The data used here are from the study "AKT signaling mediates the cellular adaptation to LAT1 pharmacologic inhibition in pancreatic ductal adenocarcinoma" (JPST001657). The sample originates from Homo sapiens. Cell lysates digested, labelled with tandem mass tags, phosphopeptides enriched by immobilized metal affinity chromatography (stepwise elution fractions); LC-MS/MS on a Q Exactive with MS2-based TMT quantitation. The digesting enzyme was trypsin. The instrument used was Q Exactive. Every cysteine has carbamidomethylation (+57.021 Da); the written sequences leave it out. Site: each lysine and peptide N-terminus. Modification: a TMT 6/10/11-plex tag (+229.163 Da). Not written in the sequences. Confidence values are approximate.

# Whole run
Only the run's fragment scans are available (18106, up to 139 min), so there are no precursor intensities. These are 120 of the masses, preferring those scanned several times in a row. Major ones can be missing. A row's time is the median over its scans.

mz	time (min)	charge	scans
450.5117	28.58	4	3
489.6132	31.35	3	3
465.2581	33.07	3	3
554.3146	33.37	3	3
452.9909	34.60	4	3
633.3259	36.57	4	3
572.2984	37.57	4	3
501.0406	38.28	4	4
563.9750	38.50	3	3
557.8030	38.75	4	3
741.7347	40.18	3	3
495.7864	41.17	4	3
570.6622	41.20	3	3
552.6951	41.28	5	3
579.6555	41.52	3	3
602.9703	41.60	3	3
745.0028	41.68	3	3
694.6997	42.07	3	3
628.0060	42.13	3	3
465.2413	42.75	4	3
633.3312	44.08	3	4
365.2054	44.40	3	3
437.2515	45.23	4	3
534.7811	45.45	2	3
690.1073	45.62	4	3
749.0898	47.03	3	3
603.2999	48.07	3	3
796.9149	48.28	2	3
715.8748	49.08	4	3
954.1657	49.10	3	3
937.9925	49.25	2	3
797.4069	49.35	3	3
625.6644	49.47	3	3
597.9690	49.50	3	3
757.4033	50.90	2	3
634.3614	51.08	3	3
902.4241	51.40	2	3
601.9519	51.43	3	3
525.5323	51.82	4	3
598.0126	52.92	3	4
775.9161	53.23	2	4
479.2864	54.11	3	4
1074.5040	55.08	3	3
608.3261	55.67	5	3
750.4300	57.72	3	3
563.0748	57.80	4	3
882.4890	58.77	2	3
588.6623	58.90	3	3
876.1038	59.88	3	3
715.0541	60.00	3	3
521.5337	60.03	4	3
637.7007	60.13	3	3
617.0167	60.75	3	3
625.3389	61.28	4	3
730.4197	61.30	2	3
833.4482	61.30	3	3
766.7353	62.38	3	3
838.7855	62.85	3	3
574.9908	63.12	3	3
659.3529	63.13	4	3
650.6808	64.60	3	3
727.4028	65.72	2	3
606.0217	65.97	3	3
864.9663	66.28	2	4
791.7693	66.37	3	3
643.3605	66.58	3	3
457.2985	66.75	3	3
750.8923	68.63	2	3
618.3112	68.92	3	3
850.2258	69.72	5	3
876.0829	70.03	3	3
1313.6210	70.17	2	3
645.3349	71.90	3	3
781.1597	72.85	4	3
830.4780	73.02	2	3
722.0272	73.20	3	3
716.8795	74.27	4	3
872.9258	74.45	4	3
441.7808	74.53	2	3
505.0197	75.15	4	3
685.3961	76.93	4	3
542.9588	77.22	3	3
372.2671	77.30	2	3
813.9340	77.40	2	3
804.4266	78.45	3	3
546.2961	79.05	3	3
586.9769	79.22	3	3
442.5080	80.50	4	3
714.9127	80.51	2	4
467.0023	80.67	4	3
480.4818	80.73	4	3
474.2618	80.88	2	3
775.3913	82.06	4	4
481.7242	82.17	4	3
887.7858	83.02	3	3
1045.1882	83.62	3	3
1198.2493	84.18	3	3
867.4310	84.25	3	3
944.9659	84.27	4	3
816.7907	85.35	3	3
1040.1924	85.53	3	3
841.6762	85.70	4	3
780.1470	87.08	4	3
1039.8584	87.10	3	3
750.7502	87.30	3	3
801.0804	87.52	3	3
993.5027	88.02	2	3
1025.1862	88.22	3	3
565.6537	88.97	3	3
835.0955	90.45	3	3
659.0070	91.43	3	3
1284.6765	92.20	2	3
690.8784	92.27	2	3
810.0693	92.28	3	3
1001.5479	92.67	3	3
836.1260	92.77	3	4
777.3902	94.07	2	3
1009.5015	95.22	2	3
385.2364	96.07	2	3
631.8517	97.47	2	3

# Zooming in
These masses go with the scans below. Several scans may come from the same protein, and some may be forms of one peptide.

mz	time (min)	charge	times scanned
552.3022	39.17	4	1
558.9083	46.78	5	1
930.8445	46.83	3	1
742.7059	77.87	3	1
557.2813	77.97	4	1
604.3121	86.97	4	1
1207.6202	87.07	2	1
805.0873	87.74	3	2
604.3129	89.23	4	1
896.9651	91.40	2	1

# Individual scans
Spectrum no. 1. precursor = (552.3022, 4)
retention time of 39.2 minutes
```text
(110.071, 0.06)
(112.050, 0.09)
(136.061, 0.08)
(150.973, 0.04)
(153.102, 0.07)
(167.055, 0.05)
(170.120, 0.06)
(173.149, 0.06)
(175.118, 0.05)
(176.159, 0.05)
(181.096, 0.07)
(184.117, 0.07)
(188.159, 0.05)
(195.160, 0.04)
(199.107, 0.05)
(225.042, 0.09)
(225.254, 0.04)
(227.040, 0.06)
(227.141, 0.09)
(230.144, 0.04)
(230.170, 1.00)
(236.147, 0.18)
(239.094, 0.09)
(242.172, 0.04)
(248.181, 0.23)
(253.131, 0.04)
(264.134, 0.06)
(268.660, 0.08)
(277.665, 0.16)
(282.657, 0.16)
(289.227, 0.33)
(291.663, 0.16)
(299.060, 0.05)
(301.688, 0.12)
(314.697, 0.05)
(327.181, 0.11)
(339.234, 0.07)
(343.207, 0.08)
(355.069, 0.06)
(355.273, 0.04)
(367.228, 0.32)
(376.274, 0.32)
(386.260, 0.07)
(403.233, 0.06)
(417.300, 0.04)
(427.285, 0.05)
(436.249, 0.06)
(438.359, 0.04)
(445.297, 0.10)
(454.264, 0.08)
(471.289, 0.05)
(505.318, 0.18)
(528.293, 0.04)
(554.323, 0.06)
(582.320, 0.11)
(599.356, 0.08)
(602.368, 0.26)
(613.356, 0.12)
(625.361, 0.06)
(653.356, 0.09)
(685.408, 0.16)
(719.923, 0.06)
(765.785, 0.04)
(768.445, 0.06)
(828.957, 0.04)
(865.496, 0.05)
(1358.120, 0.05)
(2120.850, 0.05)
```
Annotation: {"y1+ +K": 376.274, "y2+ +E": 505.318, "y3+ +P": 602.368, "y3++": 301.688, "b1+ +H": 367.228, "b1++": 184.117, "b2+ +S": 454.264, "b3+ +Q": 582.320, "b3++": 291.663, "b4+ +A": 653.356, "b4++": 327.181, "b7++ +QSK": 613.356, "y4-H3PO4+": 685.408, "y4-H3PO4++": 343.207, "b2-H2O+": 436.249, "b3-H2O++": 282.657, "a1+": 339.234, "a3+": 554.323, "a4+": 625.361, "imm H": 110.071, "intact tag": 230.170}
Peptide candidates:
1. HSQAQSKPTT[+79.9663]PEK (98%)
From: Brefeldin A-inhibited guanine nucleotide-exchange protein 2 (ARFGEF2, Q9Y6D5)

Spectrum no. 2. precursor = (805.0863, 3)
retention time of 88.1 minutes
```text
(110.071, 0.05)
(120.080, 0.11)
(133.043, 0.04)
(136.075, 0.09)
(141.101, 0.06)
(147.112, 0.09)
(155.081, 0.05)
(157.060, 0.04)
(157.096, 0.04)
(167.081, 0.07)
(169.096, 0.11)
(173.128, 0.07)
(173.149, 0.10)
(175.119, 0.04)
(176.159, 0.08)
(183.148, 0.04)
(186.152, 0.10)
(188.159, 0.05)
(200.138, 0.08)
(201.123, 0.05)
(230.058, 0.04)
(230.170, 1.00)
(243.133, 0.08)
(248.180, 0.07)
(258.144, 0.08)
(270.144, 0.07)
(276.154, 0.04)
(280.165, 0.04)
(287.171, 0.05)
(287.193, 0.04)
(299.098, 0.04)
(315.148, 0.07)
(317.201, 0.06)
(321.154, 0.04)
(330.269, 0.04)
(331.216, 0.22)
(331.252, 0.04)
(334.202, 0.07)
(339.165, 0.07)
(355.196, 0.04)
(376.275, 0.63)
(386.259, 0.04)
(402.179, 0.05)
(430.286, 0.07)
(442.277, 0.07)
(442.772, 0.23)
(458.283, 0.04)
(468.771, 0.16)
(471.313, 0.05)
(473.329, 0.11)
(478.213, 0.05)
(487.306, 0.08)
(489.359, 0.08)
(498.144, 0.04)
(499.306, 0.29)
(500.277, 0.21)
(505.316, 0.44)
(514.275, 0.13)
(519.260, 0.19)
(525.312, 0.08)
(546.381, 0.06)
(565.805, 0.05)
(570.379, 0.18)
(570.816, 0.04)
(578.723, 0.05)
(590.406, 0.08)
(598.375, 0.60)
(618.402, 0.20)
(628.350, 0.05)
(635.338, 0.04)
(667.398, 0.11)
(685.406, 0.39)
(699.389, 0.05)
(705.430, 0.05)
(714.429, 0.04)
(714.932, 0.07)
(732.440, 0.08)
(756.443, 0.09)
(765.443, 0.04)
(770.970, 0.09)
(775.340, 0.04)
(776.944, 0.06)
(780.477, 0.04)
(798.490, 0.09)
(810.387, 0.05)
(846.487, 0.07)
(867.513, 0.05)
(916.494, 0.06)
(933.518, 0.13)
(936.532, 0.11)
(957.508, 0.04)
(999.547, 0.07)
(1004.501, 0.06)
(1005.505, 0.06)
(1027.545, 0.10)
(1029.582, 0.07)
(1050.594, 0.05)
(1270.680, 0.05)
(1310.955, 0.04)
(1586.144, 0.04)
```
Annotation: {"y1+ +K": 376.275, "y2+ +E": 505.316, "y3+ +L": 618.402, "y4+ +N": 732.440, "y5+ +N": 846.487, "y6+ +S": 933.518, "b1+ +T": 331.216, "b3+ +PA": 499.306, "b4+ +V": 598.375, "b5+ +S": 685.406, "b6+ +I": 798.490, "y2-H2O+": 487.306, "y4-H2O+": 714.429, "y6-NH3+": 916.494, "y7-NH3+": 1029.582, "b5-H2O+": 667.398, "b6-H2O+": 780.477, "b7-H3PO4+": 867.513, "b8-H3PO4+": 1027.545, "a3+": 471.313, "a4+": 570.379, "int. AVS": 258.144, "int. PAVS": 355.196, "imm C(cam)": 133.043, "intact tag": 230.170}
Peptide candidates:
1. TPAVSIS[+79.9663]CLELSNNLEK (99%)
From: Proton-coupled zinc antiporter SLC30A1 (SLC30A1, Q9Y6M5)

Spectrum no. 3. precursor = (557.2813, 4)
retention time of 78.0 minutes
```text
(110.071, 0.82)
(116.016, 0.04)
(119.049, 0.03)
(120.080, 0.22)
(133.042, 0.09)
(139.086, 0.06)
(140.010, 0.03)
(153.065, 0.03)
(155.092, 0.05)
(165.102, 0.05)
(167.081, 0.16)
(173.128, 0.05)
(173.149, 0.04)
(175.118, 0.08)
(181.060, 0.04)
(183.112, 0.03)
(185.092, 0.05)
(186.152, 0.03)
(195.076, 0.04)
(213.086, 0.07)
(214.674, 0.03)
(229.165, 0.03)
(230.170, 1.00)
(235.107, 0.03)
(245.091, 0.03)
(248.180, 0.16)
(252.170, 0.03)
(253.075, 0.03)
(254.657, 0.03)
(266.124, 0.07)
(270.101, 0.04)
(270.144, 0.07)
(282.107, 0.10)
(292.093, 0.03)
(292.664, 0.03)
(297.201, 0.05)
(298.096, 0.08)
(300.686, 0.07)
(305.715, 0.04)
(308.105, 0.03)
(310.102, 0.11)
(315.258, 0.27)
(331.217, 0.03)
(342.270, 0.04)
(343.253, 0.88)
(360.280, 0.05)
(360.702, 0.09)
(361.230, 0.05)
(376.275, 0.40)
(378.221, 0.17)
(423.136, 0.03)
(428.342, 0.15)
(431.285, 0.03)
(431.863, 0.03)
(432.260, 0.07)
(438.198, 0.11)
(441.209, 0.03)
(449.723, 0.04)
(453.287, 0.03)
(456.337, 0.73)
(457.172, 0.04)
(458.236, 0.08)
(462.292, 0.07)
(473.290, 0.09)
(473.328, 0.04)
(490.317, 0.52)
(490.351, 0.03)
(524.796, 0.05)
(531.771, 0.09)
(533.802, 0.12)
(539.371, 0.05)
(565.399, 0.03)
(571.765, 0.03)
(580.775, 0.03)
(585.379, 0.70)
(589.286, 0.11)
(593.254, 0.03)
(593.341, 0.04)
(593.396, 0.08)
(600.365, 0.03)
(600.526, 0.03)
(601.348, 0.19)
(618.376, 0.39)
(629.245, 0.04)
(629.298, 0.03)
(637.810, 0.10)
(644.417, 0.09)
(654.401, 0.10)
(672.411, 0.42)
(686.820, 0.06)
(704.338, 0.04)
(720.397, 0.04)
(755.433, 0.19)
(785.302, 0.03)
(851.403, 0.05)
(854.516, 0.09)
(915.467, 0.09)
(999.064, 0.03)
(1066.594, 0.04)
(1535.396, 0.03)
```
Annotation: {"y1+ +K": 376.275, "y2+ +N": 490.317, "y3+ +Q": 618.376, "y4+ +H": 755.433, "y4++": 378.221, "y5+ +C": 915.467, "y5++": 458.236, "y6++ +F": 531.771, "y7++ +D": 589.286, "y8++ +P": 637.810, "b1+ +L": 343.253, "b2+ +I": 456.337, "b3+ +E": 585.379, "b4+ +S": 672.411, "y2-NH3+": 473.290, "y3-H2O+": 600.365, "y3-NH3+": 601.348, "y5-NH3++": 449.723, "y7-NH3++": 580.775, "y8-NH3++": 629.298, "b4-H2O+": 654.401, "b6-H3PO4+": 854.516, "b8-H3PO4+": 1066.594, "a1+": 315.258, "a2+": 428.342, "a4+": 644.417, "int. PD-CO": 185.092, "int. PD": 213.086, "int. HQ": 266.124, "int. CH-CO": 270.101, "int. CH": 298.096, "int. FC": 308.105, "int. PDFCHQ": 785.302, "imm H": 110.071, "imm F": 120.080, "imm C(cam)": 133.042, "intact tag": 230.170}
Peptide candidates:
1. LIESLS[+79.9663]PDFCHQNK (99%)
From: WD repeat and coiled-coil-containing protein (WDCP, Q9H6R7)

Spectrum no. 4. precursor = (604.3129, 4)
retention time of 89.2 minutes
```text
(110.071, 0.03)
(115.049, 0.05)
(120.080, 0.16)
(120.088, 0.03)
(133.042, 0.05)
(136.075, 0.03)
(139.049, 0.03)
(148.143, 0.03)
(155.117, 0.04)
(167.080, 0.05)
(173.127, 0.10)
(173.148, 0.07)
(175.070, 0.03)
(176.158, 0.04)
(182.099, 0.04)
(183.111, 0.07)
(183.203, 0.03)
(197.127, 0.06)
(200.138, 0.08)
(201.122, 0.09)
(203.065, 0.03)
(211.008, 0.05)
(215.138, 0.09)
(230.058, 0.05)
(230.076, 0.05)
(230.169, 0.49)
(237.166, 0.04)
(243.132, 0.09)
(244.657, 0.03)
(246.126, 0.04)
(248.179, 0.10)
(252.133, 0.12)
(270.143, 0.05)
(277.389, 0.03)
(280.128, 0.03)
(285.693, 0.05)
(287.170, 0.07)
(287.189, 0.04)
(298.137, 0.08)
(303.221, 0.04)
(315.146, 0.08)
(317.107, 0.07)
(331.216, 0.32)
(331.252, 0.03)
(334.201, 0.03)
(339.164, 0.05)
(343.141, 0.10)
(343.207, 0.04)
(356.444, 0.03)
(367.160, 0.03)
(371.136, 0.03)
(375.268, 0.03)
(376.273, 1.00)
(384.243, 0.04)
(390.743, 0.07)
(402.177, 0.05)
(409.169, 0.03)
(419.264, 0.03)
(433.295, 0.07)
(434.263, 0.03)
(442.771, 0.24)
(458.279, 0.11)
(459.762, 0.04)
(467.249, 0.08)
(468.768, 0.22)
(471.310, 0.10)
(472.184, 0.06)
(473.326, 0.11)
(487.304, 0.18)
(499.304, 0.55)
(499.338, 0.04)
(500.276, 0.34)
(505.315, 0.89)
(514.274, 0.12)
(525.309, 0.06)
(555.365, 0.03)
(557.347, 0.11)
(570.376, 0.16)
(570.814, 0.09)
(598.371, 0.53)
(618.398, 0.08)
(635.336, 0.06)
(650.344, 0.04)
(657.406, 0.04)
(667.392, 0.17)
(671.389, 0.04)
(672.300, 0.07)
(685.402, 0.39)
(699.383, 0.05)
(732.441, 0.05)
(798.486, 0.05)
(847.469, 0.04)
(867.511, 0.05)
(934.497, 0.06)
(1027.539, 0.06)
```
Compared with scan 2, the neutral mass is about 0.99 Da heavier. Shared peaks include that scan's b3+, b4+, b5+, b6+, y1+, y2+, y3+ and y4+. Shifted by that mass: that scan's y5+ to 847.469, y6+ to 934.497.
Annotation: {"y1+ +K": 376.273, "y2+ +E": 505.315, "y3+ +L": 618.398, "y4+ +N": 732.441, "y5+ +N[+0.9840]": 847.469, "y6+ +S": 934.497, "b1+ +T": 331.216, "b3+ +PA": 499.304, "b4+ +V": 598.371, "b5+ +S": 685.402, "b6+ +I": 798.486, "y2-H2O+": 487.304, "b5-H2O+": 667.392, "b7-H3PO4+": 867.511, "b8-H3PO4+": 1027.539, "a1+": 303.221, "a3+": 471.310, "a4+": 570.376, "a5+": 657.406, "int. SI-CO": 173.127, "int. SN[+0.9840]-CO": 175.070, "int. SI-H2O": 183.111, "int. SI": 201.122, "int. SN[+0.9840]": 203.065, "int. LE-CO": 215.138, "int. N[+0.9840]N": 230.076, "int. LE": 243.132, "int. SN[+0.9840]N": 317.107, "imm C(cam)": 133.042, "intact tag": 230.169}
Peptide candidates:
1. TPAVSIS[+79.9663]CLELSN[+0.9840]NLEK (85%)
From: Proton-coupled zinc antiporter SLC30A1 (SLC30A1, Q9Y6M5)

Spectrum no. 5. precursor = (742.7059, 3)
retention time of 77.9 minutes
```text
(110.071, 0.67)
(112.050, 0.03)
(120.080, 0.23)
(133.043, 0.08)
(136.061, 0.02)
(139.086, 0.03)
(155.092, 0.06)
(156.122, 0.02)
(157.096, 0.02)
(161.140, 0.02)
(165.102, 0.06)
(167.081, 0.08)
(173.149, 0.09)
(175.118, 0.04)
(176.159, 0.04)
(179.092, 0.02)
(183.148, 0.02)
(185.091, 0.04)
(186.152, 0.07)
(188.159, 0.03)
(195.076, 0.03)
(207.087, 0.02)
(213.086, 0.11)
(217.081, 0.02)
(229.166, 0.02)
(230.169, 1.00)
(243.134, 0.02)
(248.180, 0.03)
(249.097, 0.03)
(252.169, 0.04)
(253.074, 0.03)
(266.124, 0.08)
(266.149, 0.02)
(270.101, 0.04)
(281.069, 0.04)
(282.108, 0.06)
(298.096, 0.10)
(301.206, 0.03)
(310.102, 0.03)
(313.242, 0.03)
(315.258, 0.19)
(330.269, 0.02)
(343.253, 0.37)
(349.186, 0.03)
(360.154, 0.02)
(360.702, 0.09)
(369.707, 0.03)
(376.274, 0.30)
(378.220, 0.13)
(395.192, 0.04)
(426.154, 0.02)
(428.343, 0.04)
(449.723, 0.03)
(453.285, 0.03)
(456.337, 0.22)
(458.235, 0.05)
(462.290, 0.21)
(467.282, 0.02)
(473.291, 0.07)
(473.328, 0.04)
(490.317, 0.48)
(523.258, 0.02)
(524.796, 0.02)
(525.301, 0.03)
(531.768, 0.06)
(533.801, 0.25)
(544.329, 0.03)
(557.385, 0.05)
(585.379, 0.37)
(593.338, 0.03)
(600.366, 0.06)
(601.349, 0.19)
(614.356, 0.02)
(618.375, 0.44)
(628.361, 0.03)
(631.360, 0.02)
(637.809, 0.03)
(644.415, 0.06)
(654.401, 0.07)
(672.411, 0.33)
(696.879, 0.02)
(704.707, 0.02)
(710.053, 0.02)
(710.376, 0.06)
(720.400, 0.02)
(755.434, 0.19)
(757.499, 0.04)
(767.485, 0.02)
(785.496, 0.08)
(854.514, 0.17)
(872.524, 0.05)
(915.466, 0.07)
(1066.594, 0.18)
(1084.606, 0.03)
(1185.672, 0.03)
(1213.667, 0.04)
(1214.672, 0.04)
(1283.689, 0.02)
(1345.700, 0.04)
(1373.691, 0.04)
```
The same neutral mass as scan 3, at another charge and at about the same time. Shared peaks include scan 3's y2+, y3+, y4+, y4++, y5+, y5++, y6++ and y8++.
Annotation: {"y1+ +K": 376.274, "y2+ +N": 490.317, "y3+ +Q": 618.375, "y4+ +H": 755.434, "y4++": 378.220, "y5+ +C": 915.466, "y5++": 458.235, "y6++ +F": 531.768, "y8++ +PD": 637.809, "b1+ +L": 343.253, "b2+ +I": 456.337, "b3+ +E": 585.379, "b4+ +S": 672.411, "b5+ +L": 785.496, "y2-NH3+": 473.291, "y3-H2O+": 600.366, "y3-NH3+": 601.349, "y4-NH3++": 369.707, "y5-NH3++": 449.723, "y6-NH3++": 523.258, "b4-H2O+": 654.401, "b5-H2O+": 767.485, "b6-H3PO4+": 854.514, "b8-H3PO4+": 1066.594, "b9-H3PO4+": 1213.667, "b10-H3PO4+": 1373.691, "a1+": 315.258, "a2+": 428.343, "a3+": 557.385, "a4+": 644.415, "a5+": 757.499, "int. PD-CO": 185.091, "int. PD": 213.086, "int. ES": 217.081, "int. IE": 243.134, "int. HQ": 266.124, "int. CH-CO": 270.101, "int. CH": 298.096, "int. PDF": 360.154, "int. CHQ": 426.154, "imm H": 110.071, "imm F": 120.080, "imm C(cam)": 133.043, "intact tag": 230.169, "b9-H3PO4+ 13C": 1214.672}
Peptide candidates:
1. LIESLS[+79.9663]PDFCHQNK (99%)
From: WD repeat and coiled-coil-containing protein (WDCP, Q9H6R7)

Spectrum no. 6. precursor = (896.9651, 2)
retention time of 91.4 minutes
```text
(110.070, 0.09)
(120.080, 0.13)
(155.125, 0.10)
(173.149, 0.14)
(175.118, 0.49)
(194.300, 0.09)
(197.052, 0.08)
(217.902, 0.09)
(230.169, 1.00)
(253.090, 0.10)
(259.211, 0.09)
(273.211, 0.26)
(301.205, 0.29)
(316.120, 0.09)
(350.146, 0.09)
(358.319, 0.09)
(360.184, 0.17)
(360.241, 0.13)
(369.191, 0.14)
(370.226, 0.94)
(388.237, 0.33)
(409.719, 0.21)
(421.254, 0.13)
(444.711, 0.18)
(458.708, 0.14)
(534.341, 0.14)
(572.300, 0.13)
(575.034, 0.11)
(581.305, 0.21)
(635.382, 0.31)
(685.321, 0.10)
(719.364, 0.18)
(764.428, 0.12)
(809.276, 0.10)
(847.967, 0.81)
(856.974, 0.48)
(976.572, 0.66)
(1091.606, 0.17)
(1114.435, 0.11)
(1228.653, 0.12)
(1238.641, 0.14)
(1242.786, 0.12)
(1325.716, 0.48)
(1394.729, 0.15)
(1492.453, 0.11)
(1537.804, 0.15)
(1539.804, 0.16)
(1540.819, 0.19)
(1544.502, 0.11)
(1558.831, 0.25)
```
Annotation: {"y1+ +R": 175.118, "y3+ +FV": 421.254, "y4+ +I": 534.341, "y5+ +T": 635.382, "y6+ +E": 764.428, "y8+ +VL": 976.572, "y9+ +D": 1091.606, "y10+ +H": 1228.653, "y11+ +P": 1325.716, "b1+ +A": 301.205, "b6++": 458.708, "y12-H3PO4+": 1394.729, "b2-H3PO4+": 370.226, "b5-H3PO4+": 719.364, "b6-H3PO4++": 409.719, "b9-H3PO4++": 581.305, "a1+": 273.211, "precursor-H3PO4++": 847.967, "int. HD": 253.090, "int. PHD": 350.146, "imm H": 110.070, "imm F": 120.080, "intact tag": 230.169}
Peptide candidates:
1. AS[+79.9663]PHDVLETIFVR (99%)
From: Autophagy-related protein 13 (ATG13, O75143)

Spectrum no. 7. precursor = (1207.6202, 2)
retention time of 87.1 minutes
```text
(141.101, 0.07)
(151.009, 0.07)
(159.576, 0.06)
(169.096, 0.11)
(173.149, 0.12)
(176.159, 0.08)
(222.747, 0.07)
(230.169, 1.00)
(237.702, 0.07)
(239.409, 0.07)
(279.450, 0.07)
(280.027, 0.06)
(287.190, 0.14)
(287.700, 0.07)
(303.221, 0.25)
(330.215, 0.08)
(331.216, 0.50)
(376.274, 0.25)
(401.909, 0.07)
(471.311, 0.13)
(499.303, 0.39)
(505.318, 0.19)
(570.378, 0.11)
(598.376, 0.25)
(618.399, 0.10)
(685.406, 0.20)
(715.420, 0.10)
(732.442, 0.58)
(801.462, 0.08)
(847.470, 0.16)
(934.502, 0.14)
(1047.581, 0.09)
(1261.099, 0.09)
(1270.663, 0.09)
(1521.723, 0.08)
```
Same neutral mass as scan 4, at another charge, but 2 min earlier. Recurring here: that scan's b4+, b5+, y1+, y2+, y3+, y4+, y5+ and y6+.
Annotation: {"y1+ +K": 376.274, "y2+ +E": 505.318, "y3+ +L": 618.399, "y4+ +N": 732.442, "y5+ +N[+0.9840]": 847.470, "y6+ +S": 934.502, "y7+ +L": 1047.581, "b1+ +T": 331.216, "b3+ +PA": 499.303, "b4+ +V": 598.376, "b5+ +S": 685.406, "y4-NH3+": 715.420, "a1+": 303.221, "a3+": 471.311, "a4+": 570.378, "int. PA-CO": 141.101, "int. PA": 169.096, "intact tag": 230.169}
Peptide candidates:
1. TPAVSIS[+79.9663]CLELSN[+0.9840]NLEK (90%)
From: Proton-coupled zinc antiporter SLC30A1 (SLC30A1, Q9Y6M5)

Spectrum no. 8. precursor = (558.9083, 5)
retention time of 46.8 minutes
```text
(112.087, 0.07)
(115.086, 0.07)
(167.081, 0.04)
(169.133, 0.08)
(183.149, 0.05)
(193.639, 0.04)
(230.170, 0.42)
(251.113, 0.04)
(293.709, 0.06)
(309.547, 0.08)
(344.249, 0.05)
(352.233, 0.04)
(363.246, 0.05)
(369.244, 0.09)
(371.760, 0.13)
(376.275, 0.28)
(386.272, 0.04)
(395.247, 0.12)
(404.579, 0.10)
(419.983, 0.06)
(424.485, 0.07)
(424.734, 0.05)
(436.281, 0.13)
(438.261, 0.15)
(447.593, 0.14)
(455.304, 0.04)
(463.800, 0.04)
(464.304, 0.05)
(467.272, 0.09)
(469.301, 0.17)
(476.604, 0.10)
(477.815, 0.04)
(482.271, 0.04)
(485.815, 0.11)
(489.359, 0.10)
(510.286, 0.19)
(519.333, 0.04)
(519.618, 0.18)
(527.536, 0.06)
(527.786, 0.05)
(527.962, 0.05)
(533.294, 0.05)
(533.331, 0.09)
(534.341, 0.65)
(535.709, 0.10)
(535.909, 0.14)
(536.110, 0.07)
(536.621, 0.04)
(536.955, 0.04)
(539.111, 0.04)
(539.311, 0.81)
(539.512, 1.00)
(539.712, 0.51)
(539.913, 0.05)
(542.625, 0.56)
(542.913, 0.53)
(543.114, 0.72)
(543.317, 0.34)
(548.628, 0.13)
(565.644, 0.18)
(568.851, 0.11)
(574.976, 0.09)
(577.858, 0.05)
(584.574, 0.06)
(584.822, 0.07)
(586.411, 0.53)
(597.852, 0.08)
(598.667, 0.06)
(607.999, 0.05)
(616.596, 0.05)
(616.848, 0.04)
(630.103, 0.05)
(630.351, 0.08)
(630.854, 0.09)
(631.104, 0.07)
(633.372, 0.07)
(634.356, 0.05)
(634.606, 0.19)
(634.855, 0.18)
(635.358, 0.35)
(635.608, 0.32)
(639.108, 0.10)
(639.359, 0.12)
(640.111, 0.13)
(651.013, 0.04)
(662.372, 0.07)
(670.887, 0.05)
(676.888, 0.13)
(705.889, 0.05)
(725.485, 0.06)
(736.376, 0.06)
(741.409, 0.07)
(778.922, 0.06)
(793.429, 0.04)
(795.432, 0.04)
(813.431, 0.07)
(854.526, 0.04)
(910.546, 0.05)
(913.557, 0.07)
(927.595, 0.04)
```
Annotation: {"y1+ +K": 376.275, "y2+ +L": 489.359, "y3+ +P": 586.411, "y3++": 293.709, "y4++ +R": 371.760, "y5++ +E": 436.281, "y6++ +V": 485.815, "y7++ +P": 534.341, "b1+ +R": 386.272, "b1++": 193.639, "b4++ +PNK": 477.815, "b6+++ +QE": 404.579, "b7++ +E": 670.887, "b7+++": 447.593, "b8+++ +S": 476.604, "b9++ +E": 778.922, "b9+++": 519.618, "y4-NH3+": 725.485, "y4-NH3++": 363.246, "y5-NH3+": 854.526, "y8-H3PO4++": 568.851, "y9-H3PO4++": 633.372, "y10-H3PO4++": 676.888, "y11-H3PO4++": 741.409, "b4-NH3++": 469.301, "b5-NH3++": 533.331, "b6-NH3++": 597.852, "b7-NH3++": 662.372, "b8-NH3++": 705.889, "b10-H3PO4++": 813.431, "precursor-H3PO4^5": 539.311, "int. PVER": 482.271, "imm R-NH3": 112.087, "intact tag": 230.170, "precursor-H3PO4^5 13C": 539.512, "precursor-H3PO4^5 13C2": 539.712, "precursor-H3PO4^5 13C3": 539.913}
Peptide candidates:
1. RPNKQEESES[+79.9663]PVERPLK (98%)
From: SRSF protein kinase 1 (SRPK1, Q96SB4)

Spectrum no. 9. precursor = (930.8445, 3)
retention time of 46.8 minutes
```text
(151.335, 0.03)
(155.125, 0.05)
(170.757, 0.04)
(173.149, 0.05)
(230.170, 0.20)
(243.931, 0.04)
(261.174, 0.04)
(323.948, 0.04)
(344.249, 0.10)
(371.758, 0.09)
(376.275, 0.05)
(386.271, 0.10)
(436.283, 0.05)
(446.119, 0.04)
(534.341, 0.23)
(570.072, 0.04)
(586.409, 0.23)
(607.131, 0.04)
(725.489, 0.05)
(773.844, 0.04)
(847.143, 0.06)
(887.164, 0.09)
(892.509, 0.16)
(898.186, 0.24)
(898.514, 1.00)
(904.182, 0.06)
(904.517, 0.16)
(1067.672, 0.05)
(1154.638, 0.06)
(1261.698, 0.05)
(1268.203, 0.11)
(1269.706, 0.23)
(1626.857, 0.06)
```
Same neutral mass as scan 8, in a different charge state and at about the same time. The peaks in common include scan 8's b1+, y1+, y3+, y4++, y5++ and y7++.
Annotation: {"y1+ +K": 376.275, "y3+ +PL": 586.409, "y4++ +R": 371.758, "y5++ +E": 436.283, "y7+ +PV": 1067.672, "y7++": 534.341, "b1+ +R": 386.271, "y4-NH3+": 725.489, "precursor-H3PO4+++": 898.186, "intact tag": 230.170}
Peptide candidates:
1. RPNKQEESES[+79.9663]PVERPLK (75%)
2. RPNKQEES[+79.9663]ESPVERPLK (15%)
The site of the modification is ambiguous.
From: SRSF protein kinase 1 (SRPK1, Q96SB4)

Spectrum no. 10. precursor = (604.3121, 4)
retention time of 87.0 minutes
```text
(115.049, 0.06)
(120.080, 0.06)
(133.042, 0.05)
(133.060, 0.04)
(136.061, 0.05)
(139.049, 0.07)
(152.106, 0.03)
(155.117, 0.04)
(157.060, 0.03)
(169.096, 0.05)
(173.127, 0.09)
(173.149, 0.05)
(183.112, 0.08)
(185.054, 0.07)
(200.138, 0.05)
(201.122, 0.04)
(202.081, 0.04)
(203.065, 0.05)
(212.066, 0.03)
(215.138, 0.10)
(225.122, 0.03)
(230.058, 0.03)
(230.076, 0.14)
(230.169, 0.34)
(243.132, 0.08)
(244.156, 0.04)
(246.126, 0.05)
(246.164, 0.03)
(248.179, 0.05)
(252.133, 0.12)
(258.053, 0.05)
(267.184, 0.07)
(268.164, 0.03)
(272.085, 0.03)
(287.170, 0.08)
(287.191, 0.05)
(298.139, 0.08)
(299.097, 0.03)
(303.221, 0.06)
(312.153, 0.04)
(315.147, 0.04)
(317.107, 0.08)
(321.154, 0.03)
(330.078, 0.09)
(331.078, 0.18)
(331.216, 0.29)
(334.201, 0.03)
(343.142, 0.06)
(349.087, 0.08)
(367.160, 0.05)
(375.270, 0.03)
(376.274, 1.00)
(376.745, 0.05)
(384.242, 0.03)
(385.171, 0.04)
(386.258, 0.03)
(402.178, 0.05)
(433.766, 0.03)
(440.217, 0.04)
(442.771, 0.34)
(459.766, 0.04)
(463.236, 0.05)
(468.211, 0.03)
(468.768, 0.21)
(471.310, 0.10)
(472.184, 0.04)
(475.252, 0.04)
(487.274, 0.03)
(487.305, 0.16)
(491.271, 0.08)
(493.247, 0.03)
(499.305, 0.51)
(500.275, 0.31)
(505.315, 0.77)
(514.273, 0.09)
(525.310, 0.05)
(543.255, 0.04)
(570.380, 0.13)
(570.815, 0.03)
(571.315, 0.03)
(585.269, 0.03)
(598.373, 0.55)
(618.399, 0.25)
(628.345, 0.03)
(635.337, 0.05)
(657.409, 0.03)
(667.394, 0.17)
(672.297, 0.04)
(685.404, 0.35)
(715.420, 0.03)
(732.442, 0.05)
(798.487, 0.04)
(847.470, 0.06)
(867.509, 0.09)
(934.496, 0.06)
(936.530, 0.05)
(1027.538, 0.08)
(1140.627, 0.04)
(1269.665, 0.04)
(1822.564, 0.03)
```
Same precursor as scan 4, but 2 min earlier. The peaks in common include scan 4's b5+, b6+, y1+, y2+, y3+, y4+, y5+ and y6+.
Annotation: {"y1+ +K": 376.274, "y2+ +E": 505.315, "y3+ +L": 618.399, "y4+ +N": 732.442, "y5+ +N[+0.9840]": 847.470, "y6+ +S": 934.496, "b1+ +T": 331.216, "b3+ +PA": 499.305, "b4+ +V": 598.373, "b5+ +S": 685.404, "b6+ +I": 798.487, "y2-H2O+": 487.305, "y2-H2O++": 244.156, "y4-NH3+": 715.420, "b5-H2O+": 667.394, "b7-H3PO4+": 867.509, "b8-H3PO4+": 1027.538, "b9-H3PO4+": 1140.627, "b10-H3PO4+": 1269.665, "a1+": 303.221, "a3+": 471.310, "a4+": 570.380, "a5+": 657.409, "int. PA": 169.096, "int. SI-CO": 173.127, "int. SI-H2O": 183.112, "int. SN[+0.9840]-H2O": 185.054, "int. SI": 201.122, "int. N[+0.9840]N-CO": 202.081, "int. SN[+0.9840]": 203.065, "int. LE-CO": 215.138, "int. LE-H2O": 225.122, "int. N[+0.9840]N": 230.076, "int. LE": 243.132, "int. PAV": 268.164, "int. SN[+0.9840]N-H2O": 299.097, "int. SN[+0.9840]N": 317.107, "imm C(cam)": 133.042, "intact tag": 230.169}
Peptide candidates:
1. TPAVSIS[+79.9663]CLELSN[+0.9840]NLEK (90%)
From: Proton-coupled zinc antiporter SLC30A1 (SLC30A1, Q9Y6M5)

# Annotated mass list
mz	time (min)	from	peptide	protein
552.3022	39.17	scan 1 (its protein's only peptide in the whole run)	HSQAQSKPTT[+79.9663]PEK	ARFGEF2 (rests on one peptide)
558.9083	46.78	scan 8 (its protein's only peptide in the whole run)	RPNKQEESES[+79.9663]PVERPLK	SRPK1 (rests on one peptide)
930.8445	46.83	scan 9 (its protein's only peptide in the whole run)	RPNKQEESES[+79.9663]PVERPLK (site uncertain)	SRPK1 (rests on one peptide)
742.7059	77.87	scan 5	LIESLS[+79.9663]PDFCHQNK	WDCP
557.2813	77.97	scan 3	LIESLS[+79.9663]PDFCHQNK	WDCP
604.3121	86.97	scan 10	TPAVSIS[+79.9663]CLELSN[+0.9840]NLEK	SLC30A1
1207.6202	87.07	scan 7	TPAVSIS[+79.9663]CLELSN[+0.9840]NLEK	SLC30A1
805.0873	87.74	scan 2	TPAVSIS[+79.9663]CLELSNNLEK	SLC30A1
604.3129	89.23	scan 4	TPAVSIS[+79.9663]CLELSN[+0.9840]NLEK	SLC30A1
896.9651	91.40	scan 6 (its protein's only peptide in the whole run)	AS[+79.9663]PHDVLETIFVR	ATG13 (rests on one peptide)